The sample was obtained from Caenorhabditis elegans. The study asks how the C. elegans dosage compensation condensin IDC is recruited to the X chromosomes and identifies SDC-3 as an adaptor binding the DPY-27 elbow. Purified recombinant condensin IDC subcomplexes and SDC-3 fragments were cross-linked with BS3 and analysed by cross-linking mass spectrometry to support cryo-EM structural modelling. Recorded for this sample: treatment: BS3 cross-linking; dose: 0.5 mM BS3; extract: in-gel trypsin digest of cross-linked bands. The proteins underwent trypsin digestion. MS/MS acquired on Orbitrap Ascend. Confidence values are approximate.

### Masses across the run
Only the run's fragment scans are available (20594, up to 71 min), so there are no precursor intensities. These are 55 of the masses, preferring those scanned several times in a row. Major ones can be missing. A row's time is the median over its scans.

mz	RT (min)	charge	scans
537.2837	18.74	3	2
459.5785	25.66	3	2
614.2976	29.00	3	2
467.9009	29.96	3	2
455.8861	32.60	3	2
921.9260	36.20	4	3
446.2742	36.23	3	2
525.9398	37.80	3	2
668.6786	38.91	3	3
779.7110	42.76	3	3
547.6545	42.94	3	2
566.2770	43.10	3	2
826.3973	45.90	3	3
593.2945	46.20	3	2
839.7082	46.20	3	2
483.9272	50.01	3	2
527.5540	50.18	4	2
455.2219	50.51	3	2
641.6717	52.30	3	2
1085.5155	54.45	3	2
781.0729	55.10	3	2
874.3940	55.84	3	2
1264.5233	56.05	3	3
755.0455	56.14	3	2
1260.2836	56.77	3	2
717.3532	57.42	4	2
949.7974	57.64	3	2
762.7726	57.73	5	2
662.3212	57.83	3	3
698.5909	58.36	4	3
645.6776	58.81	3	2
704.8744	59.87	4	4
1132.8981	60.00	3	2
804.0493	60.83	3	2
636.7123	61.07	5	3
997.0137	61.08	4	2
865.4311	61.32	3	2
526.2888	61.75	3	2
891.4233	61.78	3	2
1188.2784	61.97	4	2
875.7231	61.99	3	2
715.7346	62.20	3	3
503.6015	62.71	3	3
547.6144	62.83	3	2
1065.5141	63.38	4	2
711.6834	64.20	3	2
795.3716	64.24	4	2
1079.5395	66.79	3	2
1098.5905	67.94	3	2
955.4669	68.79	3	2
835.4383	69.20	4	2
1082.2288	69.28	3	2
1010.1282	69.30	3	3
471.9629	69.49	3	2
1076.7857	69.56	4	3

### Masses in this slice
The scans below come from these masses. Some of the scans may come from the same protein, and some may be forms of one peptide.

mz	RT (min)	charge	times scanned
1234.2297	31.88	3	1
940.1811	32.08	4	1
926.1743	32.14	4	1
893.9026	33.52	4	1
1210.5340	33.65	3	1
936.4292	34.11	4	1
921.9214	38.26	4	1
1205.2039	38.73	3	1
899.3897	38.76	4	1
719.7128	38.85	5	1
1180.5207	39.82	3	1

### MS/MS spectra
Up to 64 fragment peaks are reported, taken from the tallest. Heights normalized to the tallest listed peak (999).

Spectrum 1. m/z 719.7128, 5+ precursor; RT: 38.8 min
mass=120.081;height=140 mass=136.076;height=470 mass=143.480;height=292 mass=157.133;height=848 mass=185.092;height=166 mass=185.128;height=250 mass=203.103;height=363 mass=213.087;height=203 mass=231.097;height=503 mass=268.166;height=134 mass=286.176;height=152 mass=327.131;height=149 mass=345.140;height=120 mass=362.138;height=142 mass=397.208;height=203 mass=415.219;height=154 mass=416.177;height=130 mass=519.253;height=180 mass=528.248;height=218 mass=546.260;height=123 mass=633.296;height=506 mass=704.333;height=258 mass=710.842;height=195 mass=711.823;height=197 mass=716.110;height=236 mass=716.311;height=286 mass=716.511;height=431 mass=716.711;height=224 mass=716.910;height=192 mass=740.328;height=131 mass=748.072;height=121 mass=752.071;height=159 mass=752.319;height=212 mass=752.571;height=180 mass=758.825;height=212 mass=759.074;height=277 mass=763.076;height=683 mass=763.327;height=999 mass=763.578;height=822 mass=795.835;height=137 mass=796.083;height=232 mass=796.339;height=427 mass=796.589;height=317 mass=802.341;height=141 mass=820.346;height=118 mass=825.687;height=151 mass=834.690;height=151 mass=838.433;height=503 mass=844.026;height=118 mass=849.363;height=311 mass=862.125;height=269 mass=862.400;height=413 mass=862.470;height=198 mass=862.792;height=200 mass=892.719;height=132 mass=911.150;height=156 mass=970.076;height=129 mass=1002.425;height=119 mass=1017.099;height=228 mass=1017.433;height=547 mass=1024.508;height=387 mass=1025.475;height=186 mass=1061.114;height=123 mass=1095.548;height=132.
Suggested sequence: ALTEMPDYQAADERPNNQPTTSTYGTANTENR, carrying a calcium ion in place of two protons (+37.947 Da) at an undetermined site
Posterior probability: 40%
Not ruled out: something unlisted (confidence 60%)
From: Condensin complex subunit dpy-26 (dpy-26, G5EGE9), if the peptide is right
Explained peaks: 157.133 = a2, 1017.433 = y27^3+ isotope, 633.296 = y5, 136.076 = imm Y, 716.511 = precursor-17^5+ isotope, 862.400 = y8, 849.363 = y23^3+, 716.311 = precursor-17^5+, 704.333 = y6, 185.128 = b2, 716.110 = precursor-18^5+, 1017.099 = y27^3+, 716.711 = precursor-17^5+ 2nd isotope, 528.248 = b5-18, 397.208 = b4-18, 716.910 = precursor-17^5+ 3rd isotope, 519.253 = y4, 415.219 = b4, 286.176 = b3, 825.687 = y22^3+, 327.131 = internal NTE-18, 362.138 = internal TEM, 268.166 = b3-18, 740.328 = b7-18, 416.177 = internal ANTE, 546.260 = b5, 345.140 = internal NTE

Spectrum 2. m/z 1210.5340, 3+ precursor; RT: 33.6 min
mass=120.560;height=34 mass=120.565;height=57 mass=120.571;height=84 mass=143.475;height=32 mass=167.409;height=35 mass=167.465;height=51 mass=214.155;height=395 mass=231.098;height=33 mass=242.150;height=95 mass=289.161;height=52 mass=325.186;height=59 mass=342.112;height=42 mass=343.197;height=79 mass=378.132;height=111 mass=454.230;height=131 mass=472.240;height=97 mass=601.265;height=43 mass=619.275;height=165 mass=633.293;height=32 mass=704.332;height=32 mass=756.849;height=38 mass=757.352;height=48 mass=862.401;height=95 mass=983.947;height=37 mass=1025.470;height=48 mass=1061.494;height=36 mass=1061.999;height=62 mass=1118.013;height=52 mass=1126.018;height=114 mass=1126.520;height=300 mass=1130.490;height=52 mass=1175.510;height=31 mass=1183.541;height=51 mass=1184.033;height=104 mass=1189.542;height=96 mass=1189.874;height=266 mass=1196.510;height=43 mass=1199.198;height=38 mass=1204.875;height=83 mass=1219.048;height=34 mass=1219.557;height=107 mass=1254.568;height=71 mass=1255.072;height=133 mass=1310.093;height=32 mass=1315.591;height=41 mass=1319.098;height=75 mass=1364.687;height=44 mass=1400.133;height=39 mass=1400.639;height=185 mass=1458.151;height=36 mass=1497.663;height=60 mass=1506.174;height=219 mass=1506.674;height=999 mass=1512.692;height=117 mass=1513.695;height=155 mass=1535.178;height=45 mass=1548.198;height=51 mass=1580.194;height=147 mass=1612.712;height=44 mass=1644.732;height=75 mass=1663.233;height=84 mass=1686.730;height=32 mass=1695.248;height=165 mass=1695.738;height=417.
Suggested sequence: (+57.02)-ALTEM(+15.99)PDYQAADERPNNQPTTSTYGTANTENR
Posterior probability: 75%
Not ruled out: something unlisted (confidence 25%)
From: Condensin complex subunit dpy-26 (dpy-26, G5EGE9), if the peptide is right
Explained peaks: 214.155 = a2, 1126.520 = y10, 1506.174 = y27^2+, 619.275 = b5, 1513.695 = y14 isotope, 1255.072 = y23^2+ isotope, 454.230 = b4-18, 1512.692 = y14, 1126.018 = y20^2+, 378.132 = internal TEM(+15.99), 1184.033 = y21^2+ isotope, 472.240 = b4, 242.150 = b2, 862.401 = y8, 343.197 = b3, 1254.568 = y23^2+, 1061.999 = y19^2+ isotope, 1497.663 = y27-17^2+, 325.186 = b3-18, 289.161 = y2, 1183.541 = y21^2+, 1025.470 = y9, 757.352 = y14^2+ isotope, 1196.510 = y11-17, 601.265 = b5-18, 1400.133 = y25^2+, 756.849 = y14^2+, 1061.494 = y19^2+, 1219.048 = y22^2+, 704.332 = y6, 633.293 = y5, 1310.093 = y24-17^2+, 1175.510 = b10-18

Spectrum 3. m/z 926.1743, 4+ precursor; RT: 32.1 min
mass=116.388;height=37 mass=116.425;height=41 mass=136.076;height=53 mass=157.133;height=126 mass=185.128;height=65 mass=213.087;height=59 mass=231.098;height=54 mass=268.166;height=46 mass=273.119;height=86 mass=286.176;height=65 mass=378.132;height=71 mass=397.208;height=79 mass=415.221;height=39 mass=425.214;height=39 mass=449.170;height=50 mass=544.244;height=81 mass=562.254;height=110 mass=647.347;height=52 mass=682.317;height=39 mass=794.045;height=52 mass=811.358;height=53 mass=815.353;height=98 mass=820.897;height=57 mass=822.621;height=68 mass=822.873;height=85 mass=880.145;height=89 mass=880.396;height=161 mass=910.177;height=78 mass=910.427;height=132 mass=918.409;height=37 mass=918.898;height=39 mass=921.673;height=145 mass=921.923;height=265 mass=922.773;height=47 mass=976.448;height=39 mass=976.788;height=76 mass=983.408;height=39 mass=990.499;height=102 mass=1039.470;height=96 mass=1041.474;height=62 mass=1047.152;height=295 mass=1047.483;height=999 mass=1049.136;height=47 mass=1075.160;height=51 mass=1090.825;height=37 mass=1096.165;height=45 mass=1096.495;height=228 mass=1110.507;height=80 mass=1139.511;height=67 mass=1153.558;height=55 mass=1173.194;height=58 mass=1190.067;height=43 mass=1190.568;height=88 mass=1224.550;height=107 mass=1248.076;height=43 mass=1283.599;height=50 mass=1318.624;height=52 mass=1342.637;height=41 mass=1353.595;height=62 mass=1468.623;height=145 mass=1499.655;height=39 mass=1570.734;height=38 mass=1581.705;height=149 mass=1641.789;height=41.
Suggested sequence: ALTEM(+15.99)PDYQAADERPNNQPTTSTYGTANTENRK isolated at M+1
Posterior probability: 10%
Not ruled out: ALTEM(+15.99)PDYQAADERPNN(+0.98)QPTTSTYGTANTENRK (confidence 10%); ALTEM(+15.99)PDYQAADERPN(+0.98)NQPTTSTYGTANTENRK (confidence 10%); something unlisted (confidence 70%)
From: Condensin complex subunit dpy-26 (dpy-26, G5EGE9), if the peptide is right
Explained peaks for the first candidate: 1047.483 = y19^2+, 1047.152 = y28^3+, 921.923 = precursor-17^4+ isotope, 1096.495 = y29^3+ isotope, 921.673 = precursor-17^4+, 157.133 = a2, 562.254 = b5, 990.499 = y9, 1190.568 = y21^2+ isotope, 544.244 = b5-18, 397.208 = b4-18, 976.788 = y26^3+ isotope, 378.132 = internal TEM(+15.99), 185.128 = b2, 286.176 = b3, 213.087 = internal PD, 820.897 = y15^2+, 1153.558 = y10, 231.098 = internal TE, 136.076 = imm Y, 1318.624 = y24^2+, 647.347 = y5, 268.166 = b3-18, 1096.165 = y29^3+, 1190.067 = y21^2+, 415.221 = b4, 976.448 = y26^3+

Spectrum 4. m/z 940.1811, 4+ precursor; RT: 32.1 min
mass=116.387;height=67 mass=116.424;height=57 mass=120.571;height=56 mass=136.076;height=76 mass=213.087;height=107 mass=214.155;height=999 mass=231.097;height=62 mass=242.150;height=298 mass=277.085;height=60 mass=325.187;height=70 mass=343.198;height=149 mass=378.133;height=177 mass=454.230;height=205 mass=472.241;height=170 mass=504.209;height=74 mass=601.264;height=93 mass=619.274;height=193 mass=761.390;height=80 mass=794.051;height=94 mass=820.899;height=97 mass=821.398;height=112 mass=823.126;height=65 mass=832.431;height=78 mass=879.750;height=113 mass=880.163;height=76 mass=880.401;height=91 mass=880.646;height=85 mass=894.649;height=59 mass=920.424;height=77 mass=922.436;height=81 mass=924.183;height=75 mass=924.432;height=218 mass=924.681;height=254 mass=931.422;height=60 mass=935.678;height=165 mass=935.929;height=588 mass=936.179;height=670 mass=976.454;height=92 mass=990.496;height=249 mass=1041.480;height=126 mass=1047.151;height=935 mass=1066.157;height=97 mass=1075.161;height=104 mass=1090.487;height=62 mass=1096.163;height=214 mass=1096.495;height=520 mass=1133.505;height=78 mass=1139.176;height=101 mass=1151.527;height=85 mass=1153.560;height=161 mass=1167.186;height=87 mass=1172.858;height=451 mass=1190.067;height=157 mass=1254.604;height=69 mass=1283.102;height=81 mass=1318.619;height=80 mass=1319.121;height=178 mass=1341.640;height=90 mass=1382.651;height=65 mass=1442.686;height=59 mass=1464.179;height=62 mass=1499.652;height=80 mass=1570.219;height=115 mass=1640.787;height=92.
Suggested sequence: (+57.02)-ALTEM(+15.99)PDYQAADERPNNQPTTSTYGTANTENRK
Posterior probability: 75%
Not ruled out: something unlisted (confidence 25%)
From: Condensin complex subunit dpy-26 (dpy-26, G5EGE9), if the peptide is right
Explained peaks: 214.155 = a2, 1047.151 = y28^3+, 936.179 = precursor-17^4+ isotope, 935.929 = precursor-17^4+, 1096.495 = y29^3+ isotope, 1172.858 = y31^3+, 242.150 = b2, 924.681 = precursor-64^4+ 2nd isotope, 990.496 = y9, 924.432 = precursor-64^4+ isotope, 1096.163 = y29^3+, 454.230 = b4-18, 619.274 = b5, 1319.121 = y24^2+ isotope, 378.133 = internal TEM(+15.99), 472.241 = b4, 935.678 = precursor-18^4+, 1153.560 = y10, 1190.067 = y21^2+, 343.198 = b3, 1570.219 = y28^2+, 821.398 = y15^2+ isotope, 213.087 = internal PD, 1139.176 = y30^3+, 820.899 = y15^2+, 601.264 = b5-18, 1640.787 = y15, 976.454 = y26^3+, 1341.640 = y12, 1283.102 = y23^2+, 761.390 = y6, 1318.619 = y24^2+, 832.431 = y7, 136.076 = imm Y, 924.183 = precursor-64^4+, 504.209 = internal PDYQ, 325.187 = b3-18, 1254.604 = y11, 1382.651 = y25^2+, 231.097 = internal TE, 1464.179 = y26^2+, 277.085 = internal EM(+15.99), 1442.686 = y13

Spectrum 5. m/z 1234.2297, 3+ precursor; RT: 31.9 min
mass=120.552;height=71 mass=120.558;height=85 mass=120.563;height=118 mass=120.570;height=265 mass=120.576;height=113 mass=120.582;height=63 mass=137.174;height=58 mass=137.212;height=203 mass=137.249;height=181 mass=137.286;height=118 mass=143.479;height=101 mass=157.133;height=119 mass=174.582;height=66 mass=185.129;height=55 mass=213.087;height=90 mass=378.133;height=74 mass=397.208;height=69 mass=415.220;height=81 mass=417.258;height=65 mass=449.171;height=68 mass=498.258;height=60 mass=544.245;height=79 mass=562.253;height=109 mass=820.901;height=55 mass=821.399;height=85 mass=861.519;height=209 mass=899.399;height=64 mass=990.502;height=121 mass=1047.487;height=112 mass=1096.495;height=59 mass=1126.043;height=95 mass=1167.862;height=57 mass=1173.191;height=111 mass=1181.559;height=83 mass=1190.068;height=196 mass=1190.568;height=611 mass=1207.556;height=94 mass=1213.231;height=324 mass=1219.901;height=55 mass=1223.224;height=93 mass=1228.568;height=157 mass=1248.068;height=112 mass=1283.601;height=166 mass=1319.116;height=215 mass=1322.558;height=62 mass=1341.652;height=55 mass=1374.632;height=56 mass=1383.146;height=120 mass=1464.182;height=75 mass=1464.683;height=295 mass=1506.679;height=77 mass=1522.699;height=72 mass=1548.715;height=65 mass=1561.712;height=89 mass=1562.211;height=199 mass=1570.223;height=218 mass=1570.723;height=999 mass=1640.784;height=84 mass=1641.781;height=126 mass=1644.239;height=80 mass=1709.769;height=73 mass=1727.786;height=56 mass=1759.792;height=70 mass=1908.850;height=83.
Suggested sequence: ALTEM(+15.99)PDYQAADERPNNQPTTSTYGTANTENRK
Posterior probability: 90%
From: Condensin complex subunit dpy-26 (dpy-26, G5EGE9)
Explained peaks: 1570.223 = y28^2+, 1562.211 = y28-17^2+ isotope, 1190.068 = y21^2+, 1228.568 = precursor-17^3+, 1641.781 = y15 isotope, 990.502 = y9, 157.133 = a2, 1047.487 = y19^2+, 562.253 = b5, 1561.712 = y28-17^2+, 821.399 = y15^2+ isotope, 1640.784 = y15, 1181.559 = y21-17^2+, 415.220 = b4, 544.245 = b5-18, 1464.182 = y26^2+, 378.133 = internal TEM(+15.99), 397.208 = b4-18, 417.258 = y3, 1322.558 = b12, 498.258 = b5-64, 185.129 = b2, 1341.652 = y12, 820.901 = y15^2+

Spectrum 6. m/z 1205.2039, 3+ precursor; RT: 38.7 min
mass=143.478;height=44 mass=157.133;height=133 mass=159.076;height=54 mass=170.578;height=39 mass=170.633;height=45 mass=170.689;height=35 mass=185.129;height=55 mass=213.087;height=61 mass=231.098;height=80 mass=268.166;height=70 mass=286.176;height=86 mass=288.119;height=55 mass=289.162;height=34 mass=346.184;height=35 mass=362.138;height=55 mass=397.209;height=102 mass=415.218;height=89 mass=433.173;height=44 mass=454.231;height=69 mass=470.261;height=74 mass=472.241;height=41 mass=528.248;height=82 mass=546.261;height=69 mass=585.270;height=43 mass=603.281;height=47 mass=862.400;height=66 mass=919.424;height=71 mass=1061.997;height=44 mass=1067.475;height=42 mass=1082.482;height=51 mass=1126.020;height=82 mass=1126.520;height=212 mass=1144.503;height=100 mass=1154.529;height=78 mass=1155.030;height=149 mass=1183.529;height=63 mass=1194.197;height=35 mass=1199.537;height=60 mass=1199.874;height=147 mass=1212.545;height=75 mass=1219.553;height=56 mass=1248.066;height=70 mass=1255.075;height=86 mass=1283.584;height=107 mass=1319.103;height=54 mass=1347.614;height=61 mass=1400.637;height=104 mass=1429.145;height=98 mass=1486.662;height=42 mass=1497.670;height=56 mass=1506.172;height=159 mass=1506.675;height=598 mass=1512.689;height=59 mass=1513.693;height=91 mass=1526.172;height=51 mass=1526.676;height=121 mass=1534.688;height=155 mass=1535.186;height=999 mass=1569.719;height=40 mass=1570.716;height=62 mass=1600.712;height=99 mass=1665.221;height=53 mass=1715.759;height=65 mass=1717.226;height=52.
Suggested sequence: ALTEMPDYQAADERPNNQPTTSTYGTANTE(+57.02)NR
Posterior probability: 30%
Not ruled out: something unlisted (confidence 70%)
From: Condensin complex subunit dpy-26 (dpy-26, G5EGE9), if the peptide is right
Explained peaks: 1534.688 = y27^2+, 1155.030 = y20^2+ isotope, 1199.874 = precursor-17^3+ isotope, 157.133 = a2, 1526.676 = y27-17^2+ isotope, 397.209 = b4-18, 415.218 = b4, 286.176 = b3, 528.248 = b5-18, 1154.529 = y20^2+, 919.424 = y8, 268.166 = b3-18, 546.261 = b5, 862.400 = y7, 1183.529 = y10, 1570.716 = y14 isotope, 1199.537 = precursor-17^3+, 362.138 = internal TEM, 185.129 = b2, 1082.482 = y9, 1526.172 = y27-17^2+, 1569.719 = y14, 289.162 = y2

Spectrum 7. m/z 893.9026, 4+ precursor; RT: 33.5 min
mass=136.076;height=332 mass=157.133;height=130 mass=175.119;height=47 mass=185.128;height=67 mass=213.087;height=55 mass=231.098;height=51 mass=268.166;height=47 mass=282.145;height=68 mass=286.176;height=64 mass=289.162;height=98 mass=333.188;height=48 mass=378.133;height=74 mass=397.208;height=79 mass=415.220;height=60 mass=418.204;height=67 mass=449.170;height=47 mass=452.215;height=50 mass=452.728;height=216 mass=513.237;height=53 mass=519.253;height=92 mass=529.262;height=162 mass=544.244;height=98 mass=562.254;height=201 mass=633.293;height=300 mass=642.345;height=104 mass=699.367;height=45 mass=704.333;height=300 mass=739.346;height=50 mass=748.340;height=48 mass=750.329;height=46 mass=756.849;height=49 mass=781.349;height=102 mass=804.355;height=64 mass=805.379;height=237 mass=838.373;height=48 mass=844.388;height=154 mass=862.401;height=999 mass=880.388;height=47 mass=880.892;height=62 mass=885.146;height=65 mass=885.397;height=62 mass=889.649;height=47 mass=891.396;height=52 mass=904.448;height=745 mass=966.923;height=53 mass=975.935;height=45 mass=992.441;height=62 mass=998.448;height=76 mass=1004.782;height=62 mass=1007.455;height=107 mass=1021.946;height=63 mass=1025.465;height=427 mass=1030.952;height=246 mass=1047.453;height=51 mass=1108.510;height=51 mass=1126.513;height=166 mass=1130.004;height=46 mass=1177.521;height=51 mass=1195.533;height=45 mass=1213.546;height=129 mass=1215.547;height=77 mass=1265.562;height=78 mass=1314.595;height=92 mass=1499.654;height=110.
Relative to scan 5, this peptide measures about 128.09 Da lighter. The peaks in common include scan 5's b2, b4 and b5. Moved by the same mass, divided by the ion's charge: scan 5's y9 to 862.401 (y8 here), y12 to 1213.546 (y11 here), y15^2+ to 756.849 (y14^2+ here).
Suggested sequence: ALTEM(+15.99)PDYQAADERPNNQPTTSTYGTANTENR
Posterior probability: 99%
From: Condensin complex subunit dpy-26 (dpy-26, G5EGE9)
Explained peaks: 862.401 = y8, 1025.465 = y9, 136.076 = imm Y, 704.333 = y6, 633.293 = y5, 1030.952 = b18^2+, 805.379 = y7, 562.254 = b5, 1126.513 = y10, 844.388 = y8-18, 157.133 = a2, 1213.546 = y11, 1007.455 = y9-18, 544.244 = b5-18, 289.162 = y2, 519.253 = y4, 1314.595 = y12, 397.208 = b4-18, 1265.562 = b23-18^2+, 378.133 = internal TEM(+15.99), 418.204 = y3, 185.128 = b2, 804.355 = b14^2+, 286.176 = b3, 1021.946 = b18-18^2+, 415.220 = b4, 213.087 = internal PD, 513.237 = y9^2+, 966.923 = b17^2+, 1108.510 = y10-18, 231.098 = internal TE, 1047.453 = b9-18, 756.849 = y14^2+, 748.340 = y14-17^2+, 268.166 = b3-18, 175.119 = y1, 889.649 = precursor-17^4+, 1130.004 = b20^2+, 1195.533 = y11-18

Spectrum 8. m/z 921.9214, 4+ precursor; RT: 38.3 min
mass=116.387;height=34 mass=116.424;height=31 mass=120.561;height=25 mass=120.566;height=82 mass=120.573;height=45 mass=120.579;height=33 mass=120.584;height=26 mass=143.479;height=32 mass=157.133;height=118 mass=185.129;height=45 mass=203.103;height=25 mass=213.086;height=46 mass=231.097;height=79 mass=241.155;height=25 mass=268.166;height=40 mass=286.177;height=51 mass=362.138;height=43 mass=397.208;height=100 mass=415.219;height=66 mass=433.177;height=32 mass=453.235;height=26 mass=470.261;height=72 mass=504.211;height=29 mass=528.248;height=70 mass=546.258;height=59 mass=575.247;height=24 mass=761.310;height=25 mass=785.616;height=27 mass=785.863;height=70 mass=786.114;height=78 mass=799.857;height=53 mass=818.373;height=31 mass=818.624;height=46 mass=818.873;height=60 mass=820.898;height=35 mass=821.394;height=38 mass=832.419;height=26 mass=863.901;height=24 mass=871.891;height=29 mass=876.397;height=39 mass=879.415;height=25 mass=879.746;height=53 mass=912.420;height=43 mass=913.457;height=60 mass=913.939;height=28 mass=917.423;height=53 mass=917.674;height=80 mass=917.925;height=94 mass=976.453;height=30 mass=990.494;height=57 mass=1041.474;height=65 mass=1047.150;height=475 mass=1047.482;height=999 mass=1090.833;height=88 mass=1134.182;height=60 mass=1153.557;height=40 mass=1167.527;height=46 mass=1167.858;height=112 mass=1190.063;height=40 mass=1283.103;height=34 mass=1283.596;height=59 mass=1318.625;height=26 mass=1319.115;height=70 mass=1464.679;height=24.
Relative to scan 5, the neutral mass is about 16.01 Da lighter. The peaks in common include scan 5's b2, b4, y9, y15^2+, y19^2+ and y21^2+.
Suggested sequence: ALTEMPDYQAADERPNNQPTTSTYGTANTENRK
Posterior probability: 90%
From: Condensin complex subunit dpy-26 (dpy-26, G5EGE9)
Explained peaks: 1047.482 = y19^2+, 1047.150 = y28^3+, 157.133 = a2, 1167.858 = y31^3+ isotope, 397.208 = b4-18, 917.925 = precursor-17^4+ isotope, 1090.833 = y29^3+, 917.674 = precursor-17^4+, 231.097 = internal TE, 528.248 = b5-18, 415.219 = b4, 546.258 = b5, 1283.596 = y23^2+ isotope, 990.494 = y9, 879.746 = y24^3+ isotope, 917.423 = precursor-18^4+, 286.177 = b3, 213.086 = internal PD, 1167.527 = y31^3+, 185.129 = b2, 362.138 = internal TEM, 268.166 = b3-18, 1153.557 = y10, 1190.063 = y21^2+, 821.394 = y15^2+ isotope, 820.898 = y15^2+, 1283.103 = y23^2+, 976.453 = y26^3+, 504.211 = internal PDYQ, 1318.625 = y24^2+, 832.419 = y7, 203.103 = internal TT, 879.415 = y24^3+, 575.247 = internal PDYQA

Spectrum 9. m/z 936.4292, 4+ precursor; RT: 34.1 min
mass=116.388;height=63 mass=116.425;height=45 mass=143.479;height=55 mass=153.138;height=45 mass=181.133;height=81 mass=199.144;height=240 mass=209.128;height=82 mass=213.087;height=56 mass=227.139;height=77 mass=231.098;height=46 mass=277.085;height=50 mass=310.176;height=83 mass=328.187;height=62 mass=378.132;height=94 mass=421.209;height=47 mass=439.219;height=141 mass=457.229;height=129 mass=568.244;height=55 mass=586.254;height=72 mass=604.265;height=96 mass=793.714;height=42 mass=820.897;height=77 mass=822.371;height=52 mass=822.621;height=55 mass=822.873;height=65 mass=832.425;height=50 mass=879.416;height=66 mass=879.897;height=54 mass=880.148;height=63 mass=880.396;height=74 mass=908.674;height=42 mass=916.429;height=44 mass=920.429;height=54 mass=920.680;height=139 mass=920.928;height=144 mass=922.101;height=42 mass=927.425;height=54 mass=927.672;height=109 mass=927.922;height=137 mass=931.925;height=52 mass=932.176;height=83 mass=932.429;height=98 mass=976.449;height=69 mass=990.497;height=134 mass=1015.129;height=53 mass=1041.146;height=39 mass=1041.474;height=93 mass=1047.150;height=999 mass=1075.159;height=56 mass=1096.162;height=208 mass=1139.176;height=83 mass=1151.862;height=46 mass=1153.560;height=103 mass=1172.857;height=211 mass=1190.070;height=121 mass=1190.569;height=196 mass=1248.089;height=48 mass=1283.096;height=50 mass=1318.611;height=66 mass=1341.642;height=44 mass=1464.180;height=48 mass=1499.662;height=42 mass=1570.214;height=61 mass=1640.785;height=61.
Suggested sequence: (+42.01)-ALTEM(+15.99)PDYQAADERPNNQPTTSTYGTANTENRK
Posterior probability: 40%
Not ruled out: something unlisted (confidence 60%)
From: Condensin complex subunit dpy-26 (dpy-26, G5EGE9), if the peptide is right
Explained peaks: 1047.150 = y28^3+, 199.144 = a2, 1172.857 = y31^3+, 1096.162 = y29^3+, 1190.569 = y21^2+ isotope, 920.928 = precursor-64^4+ 2nd isotope, 439.219 = b4-18, 920.680 = precursor-64^4+ isotope, 990.497 = y9, 457.229 = b4, 1190.070 = y21^2+, 1153.560 = y10, 932.429 = precursor-17^4+ isotope, 604.265 = b5, 378.132 = internal TEM(+15.99), 310.176 = b3-18, 932.176 = precursor-17^4+, 1139.176 = y30^3+, 227.139 = b2, 820.897 = y15^2+, 880.396 = y31^4+ 2nd isotope, 586.254 = b5-18, 976.449 = y26^3+, 879.416 = y24^3+, 1318.611 = y24^2+, 880.148 = y31^4+ isotope, 328.187 = b3, 1640.785 = y15, 1570.214 = y28^2+, 213.087 = internal PD, 879.897 = y31^4+, 920.429 = precursor-64^4+, 931.925 = precursor-18^4+, 277.085 = internal EM(+15.99), 832.425 = y7, 1283.096 = y23^2+, 1464.180 = y26^2+, 231.098 = internal TE, 1341.642 = y12, 793.714 = y21^3+, 922.101 = y25^3+

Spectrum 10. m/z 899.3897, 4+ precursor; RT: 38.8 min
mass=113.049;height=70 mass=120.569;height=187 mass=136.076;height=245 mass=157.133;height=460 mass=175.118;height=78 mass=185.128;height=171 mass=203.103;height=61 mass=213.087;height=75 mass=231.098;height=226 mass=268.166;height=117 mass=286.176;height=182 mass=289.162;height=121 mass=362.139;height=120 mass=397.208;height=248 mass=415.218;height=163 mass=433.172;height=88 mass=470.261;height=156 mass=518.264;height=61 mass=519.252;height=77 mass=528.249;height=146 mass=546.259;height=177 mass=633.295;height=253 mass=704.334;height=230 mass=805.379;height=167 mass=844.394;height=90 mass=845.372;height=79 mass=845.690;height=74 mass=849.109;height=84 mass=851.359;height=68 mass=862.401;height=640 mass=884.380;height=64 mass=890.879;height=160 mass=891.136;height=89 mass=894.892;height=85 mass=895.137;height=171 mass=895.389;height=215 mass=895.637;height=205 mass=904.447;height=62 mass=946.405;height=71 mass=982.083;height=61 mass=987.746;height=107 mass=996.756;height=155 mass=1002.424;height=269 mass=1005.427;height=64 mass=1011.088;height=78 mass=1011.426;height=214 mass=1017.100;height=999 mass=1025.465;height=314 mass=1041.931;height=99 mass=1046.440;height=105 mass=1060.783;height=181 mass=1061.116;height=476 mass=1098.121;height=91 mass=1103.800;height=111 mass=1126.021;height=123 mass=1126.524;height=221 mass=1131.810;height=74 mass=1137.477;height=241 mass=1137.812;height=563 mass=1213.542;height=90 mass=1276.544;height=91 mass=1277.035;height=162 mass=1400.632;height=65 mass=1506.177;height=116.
Relative to scan 7, this peptide measures about 21.95 Da heavier. Shared peaks include scan 7's y2, y4, y5, y6, y7, y8, y9 and y11. Moved by the same mass, divided by the ion's charge: that scan's b18^2+ to 1041.931.
Suggested sequence: ALTEMPDYQAADERPNNQPTTSTYGTANTENR plus a calcium ion in place of two protons (+37.947 Da), site not determined
Posterior probability: 90%
From: Condensin complex subunit dpy-26 (dpy-26, G5EGE9)
Explained peaks: 1017.100 = y27^3+, 862.401 = y8, 1137.812 = y30^3+ isotope, 1061.116 = y28^3+ isotope, 157.133 = a2, 1025.465 = y9, 633.295 = y5, 397.208 = b4-18, 136.076 = imm Y, 1137.477 = y30^3+, 704.334 = y6, 231.098 = internal TE, 1126.524 = y20^2+ isotope, 895.389 = precursor-17^4+ isotope, 895.637 = precursor-17^4+ 2nd isotope, 286.176 = b3, 1060.783 = y28^3+, 546.259 = b5, 185.128 = b2, 895.137 = precursor-17^4+, 805.379 = y7, 415.218 = b4, 1277.035 = b23-17^2+, 528.249 = b5-18, 1126.021 = y20^2+, 289.162 = y2, 362.139 = internal TEM, 268.166 = b3-18, 1103.800 = y29^3+, 1041.931 = b18^2+, 1276.544 = b23-18^2+, 1213.542 = y11, 844.394 = y8-18, 894.892 = precursor-18^4+, 845.372 = y8-17, 175.118 = y1, 519.252 = y4, 213.087 = internal TE-18, 203.103 = internal TT, 518.264 = a5

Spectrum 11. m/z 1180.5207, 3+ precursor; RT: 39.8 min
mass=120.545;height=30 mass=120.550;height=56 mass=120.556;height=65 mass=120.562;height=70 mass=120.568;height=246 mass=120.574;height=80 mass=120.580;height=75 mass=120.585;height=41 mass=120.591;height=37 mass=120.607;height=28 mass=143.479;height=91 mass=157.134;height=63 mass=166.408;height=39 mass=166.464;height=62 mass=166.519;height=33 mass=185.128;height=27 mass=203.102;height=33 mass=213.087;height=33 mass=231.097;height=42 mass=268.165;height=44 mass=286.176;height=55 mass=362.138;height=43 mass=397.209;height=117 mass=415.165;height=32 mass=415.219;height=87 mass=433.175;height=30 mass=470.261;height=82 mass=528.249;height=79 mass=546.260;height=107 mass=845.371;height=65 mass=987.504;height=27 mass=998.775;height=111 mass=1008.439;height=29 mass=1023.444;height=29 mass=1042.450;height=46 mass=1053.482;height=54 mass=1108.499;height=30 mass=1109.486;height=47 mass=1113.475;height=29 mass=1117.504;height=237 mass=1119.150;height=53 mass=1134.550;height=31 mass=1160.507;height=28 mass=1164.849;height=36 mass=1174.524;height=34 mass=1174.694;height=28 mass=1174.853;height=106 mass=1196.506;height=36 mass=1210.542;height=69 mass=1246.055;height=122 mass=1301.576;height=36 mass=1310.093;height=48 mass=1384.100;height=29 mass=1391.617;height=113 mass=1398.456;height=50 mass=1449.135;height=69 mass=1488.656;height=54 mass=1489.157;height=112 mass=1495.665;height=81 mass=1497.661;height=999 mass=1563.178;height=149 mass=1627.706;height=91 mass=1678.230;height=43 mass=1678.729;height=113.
Suggested sequence: ALTEMPDYQAADERPNNQPTTSTYGTAN(-17.03)TENR
Posterior probability: 20%
Not ruled out: ALTEMPDYQAADERPNNQPTTSTYGTANTEN(-17.03)R (confidence 20%); something unlisted (confidence 60%)
The doubt is over which residue is modified.
From: Condensin complex subunit dpy-26 (dpy-26, G5EGE9), if the peptide is right
Explained peaks for the first candidate: 1497.661 = y27^2+, 1117.504 = y20^2+, 1563.178 = y28^2+, 1246.055 = y23^2+, 397.209 = b4-18, 1391.617 = y25^2+, 1678.729 = y30^2+ isotope, 1489.157 = y27-17^2+, 546.260 = b5, 1174.853 = precursor-17^3+, 1627.706 = y29^2+, 415.219 = b4, 1495.665 = y14, 528.249 = b5-18, 1449.135 = y26^2+, 1210.542 = y22^2+, 845.371 = y8, 157.134 = a2, 286.176 = b3, 1488.656 = y27-18^2+, 1119.150 = y30^3+, 1310.093 = y24^2+, 1109.486 = y10, 268.165 = b3-18, 1678.230 = y30^2+, 362.138 = internal TEM, 231.097 = internal TE, 1196.506 = y11, 1301.576 = y24-17^2+, 1174.524 = precursor-18^3+, 213.087 = internal PD, 203.102 = internal TT, 1108.499 = y20-18^2+, 1008.439 = y9, 185.128 = b2

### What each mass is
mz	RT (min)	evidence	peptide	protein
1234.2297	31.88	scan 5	ALTEM(+15.99)PDYQAADERPNNQPTTSTYGTANTENRK	dpy-26
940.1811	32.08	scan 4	(+57.02)-ALTEM(+15.99)PDYQAADERPNNQPTTSTYGTANTENRK (uncertain)	dpy-26, if the peptide is right
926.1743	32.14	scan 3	ALTEM(+15.99)PDYQAADERPNNQPTTSTYGTANTENRK isolated at M+1 (only a guess)	dpy-26, if the peptide is right
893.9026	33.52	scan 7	ALTEM(+15.99)PDYQAADERPNNQPTTSTYGTANTENR	dpy-26
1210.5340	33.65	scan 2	(+57.02)-ALTEM(+15.99)PDYQAADERPNNQPTTSTYGTANTENR (uncertain)	dpy-26, if the peptide is right
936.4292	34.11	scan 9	(+42.01)-ALTEM(+15.99)PDYQAADERPNNQPTTSTYGTANTENRK (only a guess)	dpy-26, if the peptide is right
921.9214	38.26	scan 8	ALTEMPDYQAADERPNNQPTTSTYGTANTENRK	dpy-26
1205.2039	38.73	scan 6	ALTEMPDYQAADERPNNQPTTSTYGTANTE(+57.02)NR (only a guess)	dpy-26, if the peptide is right
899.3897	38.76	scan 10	ALTEMPDYQAADERPNNQPTTSTYGTANTENR, carrying a calcium ion in place of two protons (+37.947 Da) at an undetermined site	dpy-26
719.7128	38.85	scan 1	ALTEMPDYQAADERPNNQPTTSTYGTANTENR with a calcium ion in place of two protons (+37.947 Da) (unlocalised) (only a guess)	dpy-26, if the peptide is right
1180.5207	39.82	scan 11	ALTEMPDYQAADERPNNQPTTSTYGTAN(-17.03)TENR (only a guess)	dpy-26, if the peptide is right

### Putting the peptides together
- Scans 5, 7, 8 and 10: 2 peptides of Condensin complex subunit dpy-26 (dpy-26, G5EGE9). These scans cover residues 1091-1123 of its 1263 residues. Scans 1, 2, 3, 4, 6, 9 and 11 may belong here too.